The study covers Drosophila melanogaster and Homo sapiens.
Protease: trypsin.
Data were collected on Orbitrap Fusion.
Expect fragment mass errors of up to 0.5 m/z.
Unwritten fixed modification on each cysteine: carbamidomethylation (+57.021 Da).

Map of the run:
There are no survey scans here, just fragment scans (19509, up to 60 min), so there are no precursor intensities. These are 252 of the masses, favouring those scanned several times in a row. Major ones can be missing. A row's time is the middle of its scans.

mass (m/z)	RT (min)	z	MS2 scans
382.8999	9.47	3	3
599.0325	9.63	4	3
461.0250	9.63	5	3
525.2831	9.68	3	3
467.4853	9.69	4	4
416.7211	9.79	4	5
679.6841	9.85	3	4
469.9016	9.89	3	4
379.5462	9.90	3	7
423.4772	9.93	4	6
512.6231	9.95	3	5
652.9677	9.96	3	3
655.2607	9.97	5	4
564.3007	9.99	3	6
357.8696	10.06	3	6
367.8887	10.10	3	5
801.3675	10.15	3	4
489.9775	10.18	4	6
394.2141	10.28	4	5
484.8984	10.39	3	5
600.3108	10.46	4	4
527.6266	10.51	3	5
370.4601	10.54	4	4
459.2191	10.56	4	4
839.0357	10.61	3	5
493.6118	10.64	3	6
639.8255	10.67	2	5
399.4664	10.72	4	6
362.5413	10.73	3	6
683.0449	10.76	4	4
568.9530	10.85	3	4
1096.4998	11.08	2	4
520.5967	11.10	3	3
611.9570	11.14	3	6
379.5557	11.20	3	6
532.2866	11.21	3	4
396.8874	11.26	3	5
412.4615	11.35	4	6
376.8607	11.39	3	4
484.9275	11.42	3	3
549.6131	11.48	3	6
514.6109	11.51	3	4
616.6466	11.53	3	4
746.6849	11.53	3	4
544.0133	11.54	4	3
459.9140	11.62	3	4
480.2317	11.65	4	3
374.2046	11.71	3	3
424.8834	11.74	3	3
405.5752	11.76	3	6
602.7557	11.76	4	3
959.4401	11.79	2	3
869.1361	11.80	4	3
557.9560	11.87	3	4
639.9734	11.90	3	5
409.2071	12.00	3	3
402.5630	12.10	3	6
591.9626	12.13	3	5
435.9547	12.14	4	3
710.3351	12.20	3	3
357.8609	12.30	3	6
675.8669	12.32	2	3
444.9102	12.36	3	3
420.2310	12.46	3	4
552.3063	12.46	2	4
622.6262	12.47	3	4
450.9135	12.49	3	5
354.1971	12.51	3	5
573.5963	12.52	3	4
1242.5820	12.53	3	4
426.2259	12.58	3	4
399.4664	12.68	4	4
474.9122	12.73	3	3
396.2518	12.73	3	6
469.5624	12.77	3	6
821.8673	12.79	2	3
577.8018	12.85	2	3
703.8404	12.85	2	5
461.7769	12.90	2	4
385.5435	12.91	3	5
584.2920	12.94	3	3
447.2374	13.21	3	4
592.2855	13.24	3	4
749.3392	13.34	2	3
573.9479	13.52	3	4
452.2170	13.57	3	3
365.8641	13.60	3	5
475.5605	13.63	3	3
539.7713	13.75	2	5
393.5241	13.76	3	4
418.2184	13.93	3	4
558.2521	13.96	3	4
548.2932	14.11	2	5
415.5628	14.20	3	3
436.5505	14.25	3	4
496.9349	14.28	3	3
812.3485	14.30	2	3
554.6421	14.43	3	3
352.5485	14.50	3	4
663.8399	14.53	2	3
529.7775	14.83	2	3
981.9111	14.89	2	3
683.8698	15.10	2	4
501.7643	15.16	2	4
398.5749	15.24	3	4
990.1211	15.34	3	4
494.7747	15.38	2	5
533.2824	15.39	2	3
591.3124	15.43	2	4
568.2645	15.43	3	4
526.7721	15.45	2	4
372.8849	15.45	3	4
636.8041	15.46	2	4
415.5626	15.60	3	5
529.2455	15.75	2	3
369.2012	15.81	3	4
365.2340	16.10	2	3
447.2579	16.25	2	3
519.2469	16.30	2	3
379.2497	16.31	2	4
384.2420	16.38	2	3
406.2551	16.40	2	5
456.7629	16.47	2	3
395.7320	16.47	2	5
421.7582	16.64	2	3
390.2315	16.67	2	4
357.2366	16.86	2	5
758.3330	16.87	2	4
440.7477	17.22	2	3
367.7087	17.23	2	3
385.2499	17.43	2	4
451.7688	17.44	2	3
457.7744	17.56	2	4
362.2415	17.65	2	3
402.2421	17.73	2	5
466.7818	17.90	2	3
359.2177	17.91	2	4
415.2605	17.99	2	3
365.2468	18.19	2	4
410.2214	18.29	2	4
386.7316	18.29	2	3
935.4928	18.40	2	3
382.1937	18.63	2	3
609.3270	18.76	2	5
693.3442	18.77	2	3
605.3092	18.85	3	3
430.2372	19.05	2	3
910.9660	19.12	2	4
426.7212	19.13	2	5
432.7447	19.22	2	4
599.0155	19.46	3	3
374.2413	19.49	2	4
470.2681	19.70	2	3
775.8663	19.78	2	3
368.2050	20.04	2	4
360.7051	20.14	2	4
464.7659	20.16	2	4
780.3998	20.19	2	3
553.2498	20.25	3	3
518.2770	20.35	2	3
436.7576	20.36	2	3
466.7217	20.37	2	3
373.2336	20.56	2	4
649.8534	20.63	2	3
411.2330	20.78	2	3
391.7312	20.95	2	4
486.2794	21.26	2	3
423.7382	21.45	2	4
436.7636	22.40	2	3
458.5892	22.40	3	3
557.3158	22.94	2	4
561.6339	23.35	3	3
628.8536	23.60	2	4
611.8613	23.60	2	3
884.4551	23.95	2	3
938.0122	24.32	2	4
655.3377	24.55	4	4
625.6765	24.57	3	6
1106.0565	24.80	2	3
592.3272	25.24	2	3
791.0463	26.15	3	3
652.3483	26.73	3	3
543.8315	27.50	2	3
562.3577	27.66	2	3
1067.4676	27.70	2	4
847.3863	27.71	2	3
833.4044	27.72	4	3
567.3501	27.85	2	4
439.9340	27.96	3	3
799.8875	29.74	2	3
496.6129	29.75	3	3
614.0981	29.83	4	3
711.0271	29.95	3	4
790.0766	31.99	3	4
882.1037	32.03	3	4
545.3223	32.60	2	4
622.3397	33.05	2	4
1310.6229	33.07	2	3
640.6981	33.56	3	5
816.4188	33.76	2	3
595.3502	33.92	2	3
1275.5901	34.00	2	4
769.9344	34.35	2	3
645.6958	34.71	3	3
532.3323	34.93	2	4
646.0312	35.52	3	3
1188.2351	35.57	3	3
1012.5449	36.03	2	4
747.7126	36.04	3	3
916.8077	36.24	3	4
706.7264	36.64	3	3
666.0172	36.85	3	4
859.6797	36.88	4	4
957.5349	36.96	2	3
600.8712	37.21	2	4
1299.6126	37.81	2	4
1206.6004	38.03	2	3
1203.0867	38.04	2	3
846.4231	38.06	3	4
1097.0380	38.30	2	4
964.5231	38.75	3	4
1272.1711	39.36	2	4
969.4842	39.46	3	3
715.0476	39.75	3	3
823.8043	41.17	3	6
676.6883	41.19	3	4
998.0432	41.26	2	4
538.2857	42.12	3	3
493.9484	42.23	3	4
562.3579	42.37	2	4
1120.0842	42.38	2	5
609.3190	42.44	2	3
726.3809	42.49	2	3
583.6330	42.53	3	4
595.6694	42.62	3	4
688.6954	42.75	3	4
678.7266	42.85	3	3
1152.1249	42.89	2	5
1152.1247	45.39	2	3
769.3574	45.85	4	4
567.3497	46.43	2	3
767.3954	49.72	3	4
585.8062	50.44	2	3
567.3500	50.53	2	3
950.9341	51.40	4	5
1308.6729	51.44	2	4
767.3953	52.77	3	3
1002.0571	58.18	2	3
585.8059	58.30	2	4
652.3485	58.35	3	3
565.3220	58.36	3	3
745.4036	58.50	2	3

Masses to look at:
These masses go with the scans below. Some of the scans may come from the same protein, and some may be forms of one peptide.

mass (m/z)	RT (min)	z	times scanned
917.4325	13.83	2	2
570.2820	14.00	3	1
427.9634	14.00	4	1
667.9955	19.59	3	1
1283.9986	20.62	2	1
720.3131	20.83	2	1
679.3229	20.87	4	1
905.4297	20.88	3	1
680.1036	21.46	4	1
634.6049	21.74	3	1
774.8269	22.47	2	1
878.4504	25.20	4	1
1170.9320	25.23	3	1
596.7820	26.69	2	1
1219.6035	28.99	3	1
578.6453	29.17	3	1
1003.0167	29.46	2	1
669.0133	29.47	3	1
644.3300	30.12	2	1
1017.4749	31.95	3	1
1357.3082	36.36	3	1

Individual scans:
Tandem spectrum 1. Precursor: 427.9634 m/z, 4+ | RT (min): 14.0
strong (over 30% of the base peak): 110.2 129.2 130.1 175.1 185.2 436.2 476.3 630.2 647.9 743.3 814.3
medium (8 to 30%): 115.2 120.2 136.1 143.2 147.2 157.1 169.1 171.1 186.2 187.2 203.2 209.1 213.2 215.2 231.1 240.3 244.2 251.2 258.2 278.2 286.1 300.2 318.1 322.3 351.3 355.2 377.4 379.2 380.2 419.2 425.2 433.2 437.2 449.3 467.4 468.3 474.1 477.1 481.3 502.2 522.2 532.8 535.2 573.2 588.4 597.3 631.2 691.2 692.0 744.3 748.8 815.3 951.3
Peak labels: 147.2 -> y1, 185.2 -> a2, 213.2 -> b2, 300.2 -> a3, 436.2 -> y3, 437.2 -> y3 13C, 476.3 -> y8²⁺, 532.8 -> y9²⁺ or y14³⁺, 573.2 -> y4, 597.3 -> y10²⁺, 630.2 -> y5, 631.2 -> y5 13C, 647.9 -> y11²⁺, 691.2 -> y12²⁺, 743.3 -> y6, 744.3 -> y6 13C, 748.8 -> y13²⁺, 814.3 -> y7, 815.3 -> y7 13C, 951.3 -> y8
Peptide call: LVDSTEIHAIGHCEK, probability 99%
From: Polycomb protein Scm (Scm, Q9VHA0, Drosophila melanogaster)

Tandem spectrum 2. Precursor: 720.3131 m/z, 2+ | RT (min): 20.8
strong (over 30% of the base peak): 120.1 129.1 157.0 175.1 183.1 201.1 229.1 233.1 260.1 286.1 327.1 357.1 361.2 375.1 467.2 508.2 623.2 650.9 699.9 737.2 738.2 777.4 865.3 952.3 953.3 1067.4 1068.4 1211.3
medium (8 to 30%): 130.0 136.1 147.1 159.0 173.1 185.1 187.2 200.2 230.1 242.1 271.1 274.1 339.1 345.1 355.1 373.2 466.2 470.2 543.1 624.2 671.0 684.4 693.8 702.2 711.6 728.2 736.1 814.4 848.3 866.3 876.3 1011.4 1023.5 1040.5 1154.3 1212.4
Peak labels: 120.1 -> imm(F), 157.0 -> y1-H2O, 159.0 -> imm(W), 175.1 -> y1, 201.1 -> a2, 229.1 -> b2, 286.1 -> b3, 345.1 -> a4, 355.1 -> b4-H2O, 361.2 -> y2, 373.2 -> b4, 470.2 -> b5-H2O, 508.2 -> y3, 623.2 -> y4, 624.2 -> y4 13C, 737.2 -> y5, 738.2 -> y5 13C, 848.3 -> y6-NH3, 865.3 -> y6, 866.3 -> y6 13C, 952.3 -> y7, 953.3 -> y7 13C, 1067.4 -> y8, 1068.4 -> y8 13C, 1154.3 -> y9, 1211.3 -> y10, 1212.4 -> y10 13C
Peptide call: LDGSDSQNDFWR, probability 99%
From: Polycomb protein Scm (Scm, Q9VHA0, Drosophila melanogaster)

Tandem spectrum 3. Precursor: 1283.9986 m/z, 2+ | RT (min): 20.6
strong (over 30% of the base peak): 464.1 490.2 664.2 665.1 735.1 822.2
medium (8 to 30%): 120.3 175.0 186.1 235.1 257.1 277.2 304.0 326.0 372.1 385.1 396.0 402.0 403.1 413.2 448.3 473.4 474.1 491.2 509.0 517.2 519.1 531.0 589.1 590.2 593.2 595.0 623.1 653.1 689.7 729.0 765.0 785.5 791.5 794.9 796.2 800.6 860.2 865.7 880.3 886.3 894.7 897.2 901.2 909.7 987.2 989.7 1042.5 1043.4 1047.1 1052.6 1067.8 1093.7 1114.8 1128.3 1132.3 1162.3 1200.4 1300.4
Peak labels: 175.0 -> y1, 186.1 -> b2, 257.1 -> b3, 304.0 -> y2, 372.1 -> b4, 464.1 -> y3, 519.1 -> b5, 589.1 -> b6-NH3, 593.2 -> y4, 664.2 -> y5, 665.1 -> y5 13C, 735.1 -> y6, 822.2 -> y7
Peptide call: NAADFSSAFNSNDNCESAAECER at M+1, probability 98%
From: Transcription factor Ken (ken, O77459, Drosophila melanogaster)

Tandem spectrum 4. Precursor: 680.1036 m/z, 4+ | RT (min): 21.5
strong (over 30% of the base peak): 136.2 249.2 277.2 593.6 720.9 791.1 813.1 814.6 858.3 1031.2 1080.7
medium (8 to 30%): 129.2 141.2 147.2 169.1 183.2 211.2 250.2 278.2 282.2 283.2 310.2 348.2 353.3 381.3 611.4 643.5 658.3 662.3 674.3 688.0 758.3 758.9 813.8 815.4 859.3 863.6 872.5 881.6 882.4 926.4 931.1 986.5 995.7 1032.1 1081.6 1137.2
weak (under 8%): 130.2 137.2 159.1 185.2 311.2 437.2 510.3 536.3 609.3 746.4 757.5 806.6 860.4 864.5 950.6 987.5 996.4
Peak labels: 129.2 -> y1-H2O, 136.2 -> imm(Y), 147.2 -> y1, 249.2 -> a2, 277.2 -> b2, 310.2 -> y2, 348.2 -> b3, 381.3 -> y6²⁺, 510.3 -> y13³⁺, 674.3 -> y5, 688.0 -> y18³⁺, 720.9 -> y19³⁺, 791.1 -> y21³⁺, 813.1 -> y14²⁺, 814.6 -> y22³⁺, 858.3 -> y7, 859.3 -> y7 13C, 872.5 -> y15-H2O²⁺, 881.6 -> y15²⁺, 986.5 -> y8, 987.5 -> y8 13C, 995.7 -> y17²⁺, 1031.2 -> y18²⁺, 1080.7 -> y19²⁺, 1137.2 -> y20²⁺
Peptide call: YLAPLVAEVHPEQANVKPSNSYYK, probability 99%
From: Polycomb protein Scm (Scm, Q9VHA0, Drosophila melanogaster)

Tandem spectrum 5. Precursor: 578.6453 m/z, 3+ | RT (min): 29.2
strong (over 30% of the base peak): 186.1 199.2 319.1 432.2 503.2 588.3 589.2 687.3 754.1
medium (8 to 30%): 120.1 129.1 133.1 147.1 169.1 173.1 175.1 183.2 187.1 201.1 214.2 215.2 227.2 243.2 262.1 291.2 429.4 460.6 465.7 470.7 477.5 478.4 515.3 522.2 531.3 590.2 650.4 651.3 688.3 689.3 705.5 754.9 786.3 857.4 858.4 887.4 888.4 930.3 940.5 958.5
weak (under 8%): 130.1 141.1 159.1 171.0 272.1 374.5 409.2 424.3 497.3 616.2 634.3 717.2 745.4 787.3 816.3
Peak labels: 175.1 -> y1, 186.1 -> a2, 214.2 -> b2, 262.1 -> y2, 319.1 -> y3, 424.3 -> b8²⁺, 432.2 -> y4, 465.7 -> b9-H2O²⁺, 503.2 -> b5, 515.3 -> b10-H2O²⁺, 531.3 -> y5, 588.3 -> y6, 589.2 -> y6 13C, 616.2 -> y12²⁺, 687.3 -> y7, 688.3 -> y7 13C, 786.3 -> y8, 787.3 -> y8 13C, 887.4 -> y9, 888.4 -> y9 13C, 940.5 -> y10-H2O, 958.5 -> y10
Peptide call: NVTSTCIATVVGVLGSR, probability 99%
From: Polycomb protein Scm (Scm, Q9VHA0, Drosophila melanogaster)

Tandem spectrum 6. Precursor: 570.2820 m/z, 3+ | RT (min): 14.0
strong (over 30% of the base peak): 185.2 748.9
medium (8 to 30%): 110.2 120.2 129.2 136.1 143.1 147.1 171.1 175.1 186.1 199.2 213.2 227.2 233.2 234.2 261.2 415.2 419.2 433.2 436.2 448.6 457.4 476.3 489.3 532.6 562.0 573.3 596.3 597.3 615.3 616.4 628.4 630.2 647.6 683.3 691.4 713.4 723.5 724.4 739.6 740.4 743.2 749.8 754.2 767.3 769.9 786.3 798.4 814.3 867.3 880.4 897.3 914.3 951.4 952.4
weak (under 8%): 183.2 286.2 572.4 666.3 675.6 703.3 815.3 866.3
Same neutral mass as scan 1, at another charge and at about the same time. Shared peaks include that scan's y5, y6, y7, y8, y8²⁺, y10²⁺, y12²⁺ and y13²⁺.
Peak labels: 147.1 -> y1, 185.2 -> a2, 213.2 -> b2, 415.2 -> b4, 436.2 -> y3, 476.3 -> y8²⁺, 532.6 -> y9²⁺ or y14³⁺, 573.3 -> y4, 597.3 -> y10²⁺, 630.2 -> y5, 691.4 -> y12²⁺, 743.2 -> y6, 748.9 -> y13²⁺, 798.4 -> y14²⁺, 814.3 -> y7, 815.3 -> y7 13C, 951.4 -> y8, 952.4 -> y8 13C
Peptide call: LVDSTEIHAIGHCEK, probability 99%
From: Polycomb protein Scm (Scm, Q9VHA0, Drosophila melanogaster)

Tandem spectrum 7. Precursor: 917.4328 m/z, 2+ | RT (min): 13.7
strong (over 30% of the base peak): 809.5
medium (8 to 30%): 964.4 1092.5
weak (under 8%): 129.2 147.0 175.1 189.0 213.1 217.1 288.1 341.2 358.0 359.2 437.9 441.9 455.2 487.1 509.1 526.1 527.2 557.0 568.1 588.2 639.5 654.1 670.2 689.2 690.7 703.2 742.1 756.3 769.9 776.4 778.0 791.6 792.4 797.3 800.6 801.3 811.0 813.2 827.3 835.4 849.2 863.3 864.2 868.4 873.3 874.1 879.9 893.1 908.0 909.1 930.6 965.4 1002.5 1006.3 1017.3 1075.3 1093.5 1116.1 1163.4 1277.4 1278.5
Peak labels: 175.1 -> y1, 217.1 -> b2, 341.2 -> y3-H2O, 359.2 -> y3, 487.1 -> y4, 588.2 -> y5, 654.1 -> b7-NH3, 689.2 -> y6, 742.1 -> b8, 776.4 -> y7, 809.5 -> y16²⁺, 863.3 -> y8, 864.2 -> y8 13C, 964.4 -> y9, 965.4 -> y9 13C, 1092.5 -> y10, 1093.5 -> y10 13C, 1163.4 -> y11, 1277.4 -> y12, 1278.5 -> y12 13C
Peptide call: SEPN[Deamidated]GANAQTSSTTQALR, probability 90%
From: Polycomb protein Scm (Scm, Q9VHA0, Drosophila melanogaster)

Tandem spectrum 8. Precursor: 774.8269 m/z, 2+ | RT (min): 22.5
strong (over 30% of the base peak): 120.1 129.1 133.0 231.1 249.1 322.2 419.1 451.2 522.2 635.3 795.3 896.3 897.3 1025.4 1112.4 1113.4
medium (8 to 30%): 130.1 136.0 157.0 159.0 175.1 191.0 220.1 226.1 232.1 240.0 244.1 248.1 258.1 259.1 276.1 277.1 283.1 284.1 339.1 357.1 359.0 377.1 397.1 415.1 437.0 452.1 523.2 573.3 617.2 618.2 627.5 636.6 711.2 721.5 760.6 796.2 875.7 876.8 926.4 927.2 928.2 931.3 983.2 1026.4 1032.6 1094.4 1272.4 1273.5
Peak labels: 120.1 -> imm(F), 157.0 -> y1-H2O, 175.1 -> y1, 249.1 -> a2, 277.1 -> b2, 322.2 -> y2, 419.1 -> b3-H2O, 437.0 -> b3, 451.2 -> y3, 452.1 -> y3 13C, 522.2 -> y4, 523.2 -> y4 13C, 635.3 -> y5, 636.6 -> y10²⁺, 795.3 -> y6, 796.2 -> y6 13C, 896.3 -> y7, 897.3 -> y7 13C, 1025.4 -> y8, 1026.4 -> y8 13C, 1094.4 -> y9-H2O, 1112.4 -> y9, 1113.4 -> y9 13C, 1272.4 -> y10, 1273.5 -> y10 13C
Peptide call: EFCSETCIAEFR, probability 99%
From: Polycomb protein Scm (Scm, Q9VHA0, Drosophila melanogaster)

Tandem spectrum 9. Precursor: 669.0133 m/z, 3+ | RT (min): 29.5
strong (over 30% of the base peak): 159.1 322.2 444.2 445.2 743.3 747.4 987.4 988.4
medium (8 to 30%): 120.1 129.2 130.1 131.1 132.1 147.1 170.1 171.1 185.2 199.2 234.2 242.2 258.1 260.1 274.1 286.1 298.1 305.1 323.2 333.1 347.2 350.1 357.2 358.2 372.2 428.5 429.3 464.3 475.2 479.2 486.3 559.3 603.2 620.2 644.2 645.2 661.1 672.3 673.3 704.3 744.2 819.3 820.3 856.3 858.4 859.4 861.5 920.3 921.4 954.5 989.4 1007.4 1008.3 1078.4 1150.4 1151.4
Peak labels: 147.1 -> y1, 234.2 -> y2, 274.1 -> b2, 347.2 -> y3, 475.2 -> y4, 603.2 -> y5, 644.2 -> b5, 645.2 -> b5 13C, 704.3 -> y6, 743.3 -> b6, 744.2 -> b6 13C, 819.3 -> y7, 820.3 -> y7 13C, 856.3 -> b7, 920.3 -> y8, 921.4 -> y8 13C, 1007.4 -> y9, 1008.3 -> y9 13C, 1078.4 -> y10
Peptide call: LCLQEVLAASTDTQQLSK, probability 99%
From: Polycomb protein Scm (Scm, Q9VHA0, Drosophila melanogaster)

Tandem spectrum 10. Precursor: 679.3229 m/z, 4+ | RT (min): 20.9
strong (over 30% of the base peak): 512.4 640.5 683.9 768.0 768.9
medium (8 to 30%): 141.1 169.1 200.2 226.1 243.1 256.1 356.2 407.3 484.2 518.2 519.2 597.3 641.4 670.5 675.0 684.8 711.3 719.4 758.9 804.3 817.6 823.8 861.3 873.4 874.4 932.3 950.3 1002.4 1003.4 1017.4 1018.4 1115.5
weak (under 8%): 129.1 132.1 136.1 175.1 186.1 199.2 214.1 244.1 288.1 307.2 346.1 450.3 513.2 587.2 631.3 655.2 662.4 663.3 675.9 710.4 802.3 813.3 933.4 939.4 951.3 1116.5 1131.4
Peak labels: 129.1 -> y1-H2O, 307.2 -> y2, 346.1 -> b3-H2O, 512.4 -> y14³⁺, 518.2 -> y4, 519.2 -> y4 13C, 640.5 -> y11²⁺, 655.2 -> y5, 663.3 -> b6, 683.9 -> y12²⁺, 719.4 -> y13²⁺, 768.0 -> y14²⁺, 802.3 -> y6, 817.6 -> y15²⁺ or y23³⁺, 861.3 -> b8-H2O, 932.3 -> b9-H2O, 933.4 -> b9-H2O 13C, 939.4 -> y7, 950.3 -> b9, 951.3 -> b9 13C
Peptide call: YTVVAESEAMVPASPATAHFHPNCK, probability 99%
From: Polycomb protein Scm (Scm, Q9VHA0, Drosophila melanogaster)

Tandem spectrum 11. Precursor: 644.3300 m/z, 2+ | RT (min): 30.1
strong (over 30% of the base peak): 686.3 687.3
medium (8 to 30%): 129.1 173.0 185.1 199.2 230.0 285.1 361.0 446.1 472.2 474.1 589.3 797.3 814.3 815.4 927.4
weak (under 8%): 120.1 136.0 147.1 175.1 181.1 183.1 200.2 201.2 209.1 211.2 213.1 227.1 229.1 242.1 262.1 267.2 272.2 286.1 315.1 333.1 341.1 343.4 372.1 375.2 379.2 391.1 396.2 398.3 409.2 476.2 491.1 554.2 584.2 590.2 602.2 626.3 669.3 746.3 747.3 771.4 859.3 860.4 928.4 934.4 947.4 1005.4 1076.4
Peak labels: 120.1 -> imm(F), 173.0 -> b2, 175.1 -> y1, 213.1 -> b3-NH3, 230.0 -> b3, 333.1 -> a4, 361.0 -> b4, 379.2 -> y3, 446.1 -> a5, 474.1 -> b5, 584.2 -> b6-H2O, 589.3 -> y5, 590.2 -> y5 13C, 602.2 -> b6, 669.3 -> y6-NH3, 686.3 -> y6, 687.3 -> y6 13C, 797.3 -> y7-NH3, 814.3 -> y7, 815.4 -> y7 13C, 927.4 -> y8, 928.4 -> y8 13C
Peptide call: N[Deamidated]GGMLQPPLGFR, probability 98%
From: Polycomb protein Scm (Scm, Q9VHA0, Drosophila melanogaster) (or a close relative)

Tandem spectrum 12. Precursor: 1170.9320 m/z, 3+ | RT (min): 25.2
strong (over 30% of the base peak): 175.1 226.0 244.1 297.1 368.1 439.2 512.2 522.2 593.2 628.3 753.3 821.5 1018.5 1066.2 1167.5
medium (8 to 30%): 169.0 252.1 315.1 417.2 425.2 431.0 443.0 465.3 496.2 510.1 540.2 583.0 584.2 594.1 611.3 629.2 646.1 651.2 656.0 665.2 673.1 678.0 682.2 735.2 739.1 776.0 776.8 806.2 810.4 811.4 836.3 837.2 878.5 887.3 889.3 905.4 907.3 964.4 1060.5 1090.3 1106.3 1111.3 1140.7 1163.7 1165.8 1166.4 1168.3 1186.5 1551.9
Peak labels: 175.1 -> y1, 226.0 -> b3-H2O, 244.1 -> b3, 315.1 -> b4, 425.2 -> y3, 512.2 -> y4, 522.2 -> b7-H2O, 540.2 -> b7, 593.2 -> b8-H2O, 594.1 -> b8-H2O 13C, 611.3 -> b8, 678.0 -> y13²⁺, 682.2 -> b9, 753.3 -> b10, 776.0 -> y15²⁺, 810.4 -> y7, 821.5 -> b20-H2O²⁺, 836.3 -> b11-H2O, 887.3 -> b21²⁺, 964.4 -> b13-H2O, 1066.2 -> y34³⁺, 1166.4 -> y11, 1186.5 -> y23²⁺
Peptide call: AATAPAGAAATAGASPSYTAITSPVSTPTSALANSHLR, probability 90%
From: Polycomb protein Scm (Scm, Q9VHA0, Drosophila melanogaster)

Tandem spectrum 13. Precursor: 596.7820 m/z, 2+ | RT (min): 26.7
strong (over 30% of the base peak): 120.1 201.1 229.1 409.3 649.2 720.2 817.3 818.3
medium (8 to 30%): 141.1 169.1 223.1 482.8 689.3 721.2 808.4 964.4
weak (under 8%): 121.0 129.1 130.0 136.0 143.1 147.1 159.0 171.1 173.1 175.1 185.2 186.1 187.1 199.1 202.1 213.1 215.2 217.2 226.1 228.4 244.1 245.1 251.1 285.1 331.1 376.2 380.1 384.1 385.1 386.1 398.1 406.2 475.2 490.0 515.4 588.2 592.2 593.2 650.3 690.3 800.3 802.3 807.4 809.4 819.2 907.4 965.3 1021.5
Peak labels: 120.1 -> imm(F), 159.0 -> imm(W), 175.1 -> y1, 201.1 -> a2, 229.1 -> b2, 376.2 -> b3, 406.2 -> y3, 409.3 -> y7²⁺, 482.8 -> y8²⁺, 592.2 -> y4, 593.2 -> y4 13C, 649.2 -> y5, 650.3 -> y5 13C, 720.2 -> y6, 721.2 -> y6 13C, 800.3 -> y7-NH3, 817.3 -> y7, 818.3 -> y7 13C, 964.4 -> y8, 965.3 -> y8 13C
Peptide call: DIFPAGWCAR, probability 99%
From: Polycomb protein Scm (Scm, Q9VHA0, Drosophila melanogaster)

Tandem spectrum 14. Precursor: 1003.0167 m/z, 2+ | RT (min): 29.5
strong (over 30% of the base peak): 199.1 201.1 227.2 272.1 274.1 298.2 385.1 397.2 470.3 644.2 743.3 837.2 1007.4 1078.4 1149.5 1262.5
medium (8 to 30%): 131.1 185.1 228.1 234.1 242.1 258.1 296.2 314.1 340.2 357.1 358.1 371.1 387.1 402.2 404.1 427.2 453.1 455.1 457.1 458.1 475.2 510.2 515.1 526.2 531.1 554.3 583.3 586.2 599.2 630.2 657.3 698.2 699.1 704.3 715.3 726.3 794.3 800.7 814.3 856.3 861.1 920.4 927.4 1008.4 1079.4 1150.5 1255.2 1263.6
The same neutral mass as scan 9, in a different charge state and at about the same time. The peaks in common include that scan's b6, b7, y2, y4, y6, y8, y9 and y10.
Peak labels: 234.1 -> y2, 274.1 -> b2, 387.1 -> b3, 475.2 -> y4, 515.1 -> b4, 644.2 -> b5, 704.3 -> y6, 715.3 -> a6, 726.3 -> b6-NH3, 743.3 -> b6, 856.3 -> b7, 920.4 -> y8, 927.4 -> b8, 1007.4 -> y9, 1008.4 -> y9 13C, 1078.4 -> y10, 1079.4 -> y10 13C, 1149.5 -> y11, 1150.5 -> y11 13C, 1262.5 -> y12, 1263.6 -> y12 13C
Peptide call: LCLQEVLAASTDTQQLSK, probability 99%
From: Polycomb protein Scm (Scm, Q9VHA0, Drosophila melanogaster)

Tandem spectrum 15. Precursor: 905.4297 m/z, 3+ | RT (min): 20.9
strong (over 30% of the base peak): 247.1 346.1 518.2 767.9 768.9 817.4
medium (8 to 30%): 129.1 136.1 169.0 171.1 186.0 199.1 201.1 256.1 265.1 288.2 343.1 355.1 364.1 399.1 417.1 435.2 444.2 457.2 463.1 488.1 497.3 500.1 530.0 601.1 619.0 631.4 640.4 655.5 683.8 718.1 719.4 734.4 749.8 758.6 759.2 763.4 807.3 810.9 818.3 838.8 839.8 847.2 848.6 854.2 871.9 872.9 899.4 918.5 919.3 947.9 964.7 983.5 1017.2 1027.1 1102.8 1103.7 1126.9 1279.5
The same neutral mass as scan 10, in a different charge state and at about the same time. Recurring here: that scan's y4, y11²⁺, y12²⁺ and y14²⁺.
Peak labels: 129.1 -> y1-H2O, 136.1 -> imm(Y), 247.1 -> b2-H2O, 265.1 -> b2, 346.1 -> b3-H2O, 364.1 -> b3, 463.1 -> b4, 500.1 -> y4-H2O, 518.2 -> y4, 640.4 -> y11²⁺, 683.8 -> y12²⁺, 767.9 -> y14²⁺, 817.4 -> y15²⁺ or y23³⁺, 899.4 -> precursor-H2O³⁺, 918.5 -> y17²⁺, 947.9 -> b19-H2O²⁺, 1126.9 -> y21²⁺, 1279.5 -> y11
Peptide call: YTVVAESEAMVPASPATAHFHPNCK, probability 90%
From: Polycomb protein Scm (Scm, Q9VHA0, Drosophila melanogaster)

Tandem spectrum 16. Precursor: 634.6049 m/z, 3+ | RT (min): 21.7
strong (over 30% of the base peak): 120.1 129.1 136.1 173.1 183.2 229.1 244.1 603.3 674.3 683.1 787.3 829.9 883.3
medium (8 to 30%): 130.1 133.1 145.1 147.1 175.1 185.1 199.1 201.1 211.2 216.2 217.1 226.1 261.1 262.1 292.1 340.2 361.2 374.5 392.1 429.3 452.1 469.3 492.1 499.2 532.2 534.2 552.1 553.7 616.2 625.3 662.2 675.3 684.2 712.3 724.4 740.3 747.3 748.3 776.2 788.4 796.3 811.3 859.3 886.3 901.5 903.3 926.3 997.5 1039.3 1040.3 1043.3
Peak labels: 120.1 -> imm(F), 129.1 -> y1-H2O, 145.1 -> a2, 147.1 -> y1, 173.1 -> b2, 244.1 -> b3, 261.1 -> y2, 292.1 -> b6²⁺, 392.1 -> y3, 534.2 -> y4-H2O, 552.1 -> y4, 553.7 -> b10²⁺ or y13³⁺, 683.1 -> y5, 684.2 -> y5 13C, 712.3 -> b7, 724.4 -> y11²⁺, 796.3 -> y6, 829.9 -> y13²⁺, 859.3 -> b8, 883.3 -> y7, 1043.3 -> y8
Peptide call: DGAPNKEFCSIMCMNK, probability 99%
From: Polycomb protein Scm (Scm, Q9VHA0, Drosophila melanogaster)

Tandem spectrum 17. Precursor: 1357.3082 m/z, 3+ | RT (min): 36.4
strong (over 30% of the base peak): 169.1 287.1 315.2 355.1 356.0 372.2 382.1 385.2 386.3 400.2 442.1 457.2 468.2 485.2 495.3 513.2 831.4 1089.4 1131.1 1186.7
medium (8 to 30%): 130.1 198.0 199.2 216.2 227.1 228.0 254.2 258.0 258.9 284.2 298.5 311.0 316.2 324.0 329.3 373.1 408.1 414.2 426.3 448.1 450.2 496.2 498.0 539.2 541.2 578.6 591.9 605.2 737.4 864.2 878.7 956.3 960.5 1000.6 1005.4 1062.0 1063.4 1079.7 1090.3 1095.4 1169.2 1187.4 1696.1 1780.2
Peak labels: 199.2 -> a2, 227.1 -> b2, 315.2 -> y3, 385.2 -> b4, 386.3 -> y4, 414.2 -> a5, 442.1 -> b5, 457.2 -> y5, 485.2 -> a6, 495.3 -> b6-H2O, 513.2 -> b6, 831.4 -> y9, 960.5 -> y10, 1000.6 -> y18²⁺, 1089.4 -> y11, 1090.3 -> y11 13C, 1186.7 -> y32³⁺
Peptide call: LLASGAPAPTGPFQYESFHVFDWDAYLEETGSEAAPAK, probability 90%
From: Polycomb protein Scm (Scm, Q9VHA0, Drosophila melanogaster)

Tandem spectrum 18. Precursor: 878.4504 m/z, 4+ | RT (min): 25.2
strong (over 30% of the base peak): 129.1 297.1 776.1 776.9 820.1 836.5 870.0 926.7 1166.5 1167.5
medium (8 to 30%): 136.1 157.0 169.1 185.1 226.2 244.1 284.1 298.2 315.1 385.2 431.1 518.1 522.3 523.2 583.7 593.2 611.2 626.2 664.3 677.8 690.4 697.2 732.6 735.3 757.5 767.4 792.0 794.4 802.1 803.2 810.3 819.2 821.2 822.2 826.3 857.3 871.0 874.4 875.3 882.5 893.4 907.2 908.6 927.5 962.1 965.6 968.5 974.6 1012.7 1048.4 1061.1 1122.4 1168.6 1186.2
Same neutral mass as scan 12, in a different charge state and at about the same time. The peaks in common include scan 12's b3, b4, b8, y7, y11, y13²⁺, y15²⁺ and y23²⁺.
Peak labels: 136.1 -> imm(Y), 157.0 -> y1-H2O, 244.1 -> b3, 297.1 -> b4-H2O, 315.1 -> b4, 583.7 -> y11²⁺, 593.2 -> b8-H2O, 611.2 -> b8, 626.2 -> y5, 677.8 -> y13²⁺, 697.2 -> y6, 735.3 -> b10-H2O, 776.1 -> y15²⁺, 810.3 -> y7, 820.1 -> y24³⁺, 870.0 -> y17²⁺, 926.7 -> y18²⁺, 962.1 -> y19²⁺, 968.5 -> y9, 1012.7 -> y20²⁺, 1122.4 -> b26²⁺ or b15-H2O, 1166.5 -> y11, 1167.5 -> y11 13C, 1186.2 -> y23²⁺
Peptide call: AATAPAGAAATAGASPSYTAITSPVSTPTSALANSHLR, probability 90%
From: Polycomb protein Scm (Scm, Q9VHA0, Drosophila melanogaster)

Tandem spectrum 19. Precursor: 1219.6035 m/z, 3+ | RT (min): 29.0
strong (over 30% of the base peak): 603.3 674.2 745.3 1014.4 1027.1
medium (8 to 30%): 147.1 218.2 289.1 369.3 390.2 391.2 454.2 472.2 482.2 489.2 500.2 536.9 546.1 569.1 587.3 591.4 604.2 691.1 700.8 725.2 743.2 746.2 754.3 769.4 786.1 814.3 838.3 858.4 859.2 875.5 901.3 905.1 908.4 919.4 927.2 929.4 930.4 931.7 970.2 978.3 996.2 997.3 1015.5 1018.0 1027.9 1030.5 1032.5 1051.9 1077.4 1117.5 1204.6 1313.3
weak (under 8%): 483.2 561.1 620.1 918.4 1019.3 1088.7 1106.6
Peak labels: 147.1 -> y1, 218.2 -> y2, 289.1 -> y3, 390.2 -> y4, 391.2 -> y4 13C, 472.2 -> y5-NH3 or a5, 482.2 -> b5-H2O, 489.2 -> y5, 500.2 -> b5, 546.1 -> y6, 587.3 -> b6, 603.3 -> y7, 604.2 -> y7 13C, 674.2 -> b7 or y8, 745.3 -> y9, 746.2 -> y9 13C, 814.3 -> b9-H2O, 858.4 -> y10, 901.3 -> b10-H2O, 905.1 -> y20²⁺, 919.4 -> b10, 929.4 -> y11, 978.3 -> y21²⁺, 1014.4 -> b11-H2O, 1015.5 -> b11-H2O 13C, 1027.1 -> y22²⁺, 1030.5 -> y12, 1032.5 -> b11, 1077.4 -> y23²⁺, 1117.5 -> y13, 1204.6 -> y14, 1313.3 -> y28²⁺
Peptide call: SPTTLSSSASLPTSVSTPFTGCQSASSTALAAGGVTAAK, probability 99%
From: Polycomb protein Scm (Scm, Q9VHA0, Drosophila melanogaster)

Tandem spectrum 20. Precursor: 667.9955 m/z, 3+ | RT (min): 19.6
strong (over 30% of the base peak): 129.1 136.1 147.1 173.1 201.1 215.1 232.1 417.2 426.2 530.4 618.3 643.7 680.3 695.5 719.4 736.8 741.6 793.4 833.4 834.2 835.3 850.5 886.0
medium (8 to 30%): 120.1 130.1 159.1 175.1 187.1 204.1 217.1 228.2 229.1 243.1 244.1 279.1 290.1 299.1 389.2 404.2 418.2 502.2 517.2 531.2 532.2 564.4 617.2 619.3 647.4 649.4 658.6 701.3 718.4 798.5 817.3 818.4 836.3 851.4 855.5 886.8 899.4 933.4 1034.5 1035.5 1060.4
Peak labels: 129.1 -> y1-H2O, 147.1 -> y1, 204.1 -> a2, 232.1 -> b2, 417.2 -> b4, 502.2 -> a5, 530.4 -> b5 or y8²⁺, 564.4 -> y4, 680.3 -> y11²⁺, 736.8 -> y12²⁺, 793.4 -> y13²⁺, 850.5 -> y14²⁺, 855.5 -> b15-H2O²⁺, 886.0 -> y15²⁺, 1060.4 -> y8
Peptide call: ACANLISLVHETEECKK, probability 99%
From: Polycomb protein Scm (Scm, Q9VHA0, Drosophila melanogaster)

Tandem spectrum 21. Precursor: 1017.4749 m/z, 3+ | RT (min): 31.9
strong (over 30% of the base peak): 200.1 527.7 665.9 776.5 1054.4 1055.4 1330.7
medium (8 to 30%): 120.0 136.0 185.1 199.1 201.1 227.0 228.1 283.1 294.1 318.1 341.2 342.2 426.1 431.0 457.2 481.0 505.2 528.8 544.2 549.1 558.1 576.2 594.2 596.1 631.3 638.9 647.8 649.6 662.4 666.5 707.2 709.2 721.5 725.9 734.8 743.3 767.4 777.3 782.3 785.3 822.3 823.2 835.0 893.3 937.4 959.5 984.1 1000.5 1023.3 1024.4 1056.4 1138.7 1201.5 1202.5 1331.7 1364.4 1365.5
Peak labels: 120.0 -> imm(F), 136.0 -> imm(Y), 200.1 -> a2, 228.1 -> b2, 294.1 -> y2, 341.2 -> b3, 457.2 -> y3, 527.7 -> y9²⁺, 558.1 -> y4, 734.8 -> b13-H2O²⁺, 743.3 -> y6, 785.3 -> b14-H2O²⁺, 835.0 -> b15-H2O²⁺, 1023.3 -> b9, 1024.4 -> b9 13C, 1054.4 -> y9, 1055.4 -> y9 13C, 1201.5 -> y10, 1202.5 -> y10 13C
Peptide call: NLLEDTHLSDCSTTVYFPDVNATYFK, probability 99%
From: Transcription factor Ken (ken, O77459, Drosophila melanogaster)

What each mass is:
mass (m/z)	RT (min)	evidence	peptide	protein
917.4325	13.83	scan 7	SEPN[Deamidated]GANAQTSSTTQALR	Scm
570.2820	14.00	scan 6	LVDSTEIHAIGHCEK	Scm
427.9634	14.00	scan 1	LVDSTEIHAIGHCEK	Scm
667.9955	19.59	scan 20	ACANLISLVHETEECKK	Scm
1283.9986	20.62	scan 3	NAADFSSAFNSNDNCESAAECER at M+1	ken
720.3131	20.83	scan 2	LDGSDSQNDFWR	Scm
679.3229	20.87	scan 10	YTVVAESEAMVPASPATAHFHPNCK	Scm
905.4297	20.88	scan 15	YTVVAESEAMVPASPATAHFHPNCK	Scm
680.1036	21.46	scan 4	YLAPLVAEVHPEQANVKPSNSYYK	Scm
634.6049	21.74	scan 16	DGAPNKEFCSIMCMNK	Scm
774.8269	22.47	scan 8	EFCSETCIAEFR	Scm
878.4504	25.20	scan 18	AATAPAGAAATAGASPSYTAITSPVSTPTSALANSHLR	Scm
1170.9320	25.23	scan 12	AATAPAGAAATAGASPSYTAITSPVSTPTSALANSHLR	Scm
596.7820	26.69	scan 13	DIFPAGWCAR	Scm
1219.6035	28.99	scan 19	SPTTLSSSASLPTSVSTPFTGCQSASSTALAAGGVTAAK	Scm
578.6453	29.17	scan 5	NVTSTCIATVVGVLGSR	Scm
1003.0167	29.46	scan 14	LCLQEVLAASTDTQQLSK	Scm
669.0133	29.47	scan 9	LCLQEVLAASTDTQQLSK	Scm
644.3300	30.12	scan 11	N[Deamidated]GGMLQPPLGFR	Scm (or a close relative)
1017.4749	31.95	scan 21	NLLEDTHLSDCSTTVYFPDVNATYFK	ken
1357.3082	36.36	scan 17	LLASGAPAPTGPFQYESFHVFDWDAYLEETGSEAAPAK	Scm

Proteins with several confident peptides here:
- Scans 1, 2, 4, 5, 6, 7, 8, 9, 10, 11, 12, 13, 14, 15, 16, 17, 18, 19 and 20: 15 peptides of Polycomb protein Scm (Scm, Q9VHA0, Drosophila melanogaster). These scans cover residues 85-96, 113-128, 155-192, 218-234, 239-277, 365-374, 402-426, 451-468, 516-532, 625-642 and 700-800 of its 877 residues. 1 of the peptides could also come from a close relative.
- Scans 3 and 21: 2 peptides of Transcription factor Ken (ken, O77459, Drosophila melanogaster). These scans cover residues 61-86 and 171-193 of its 601 residues.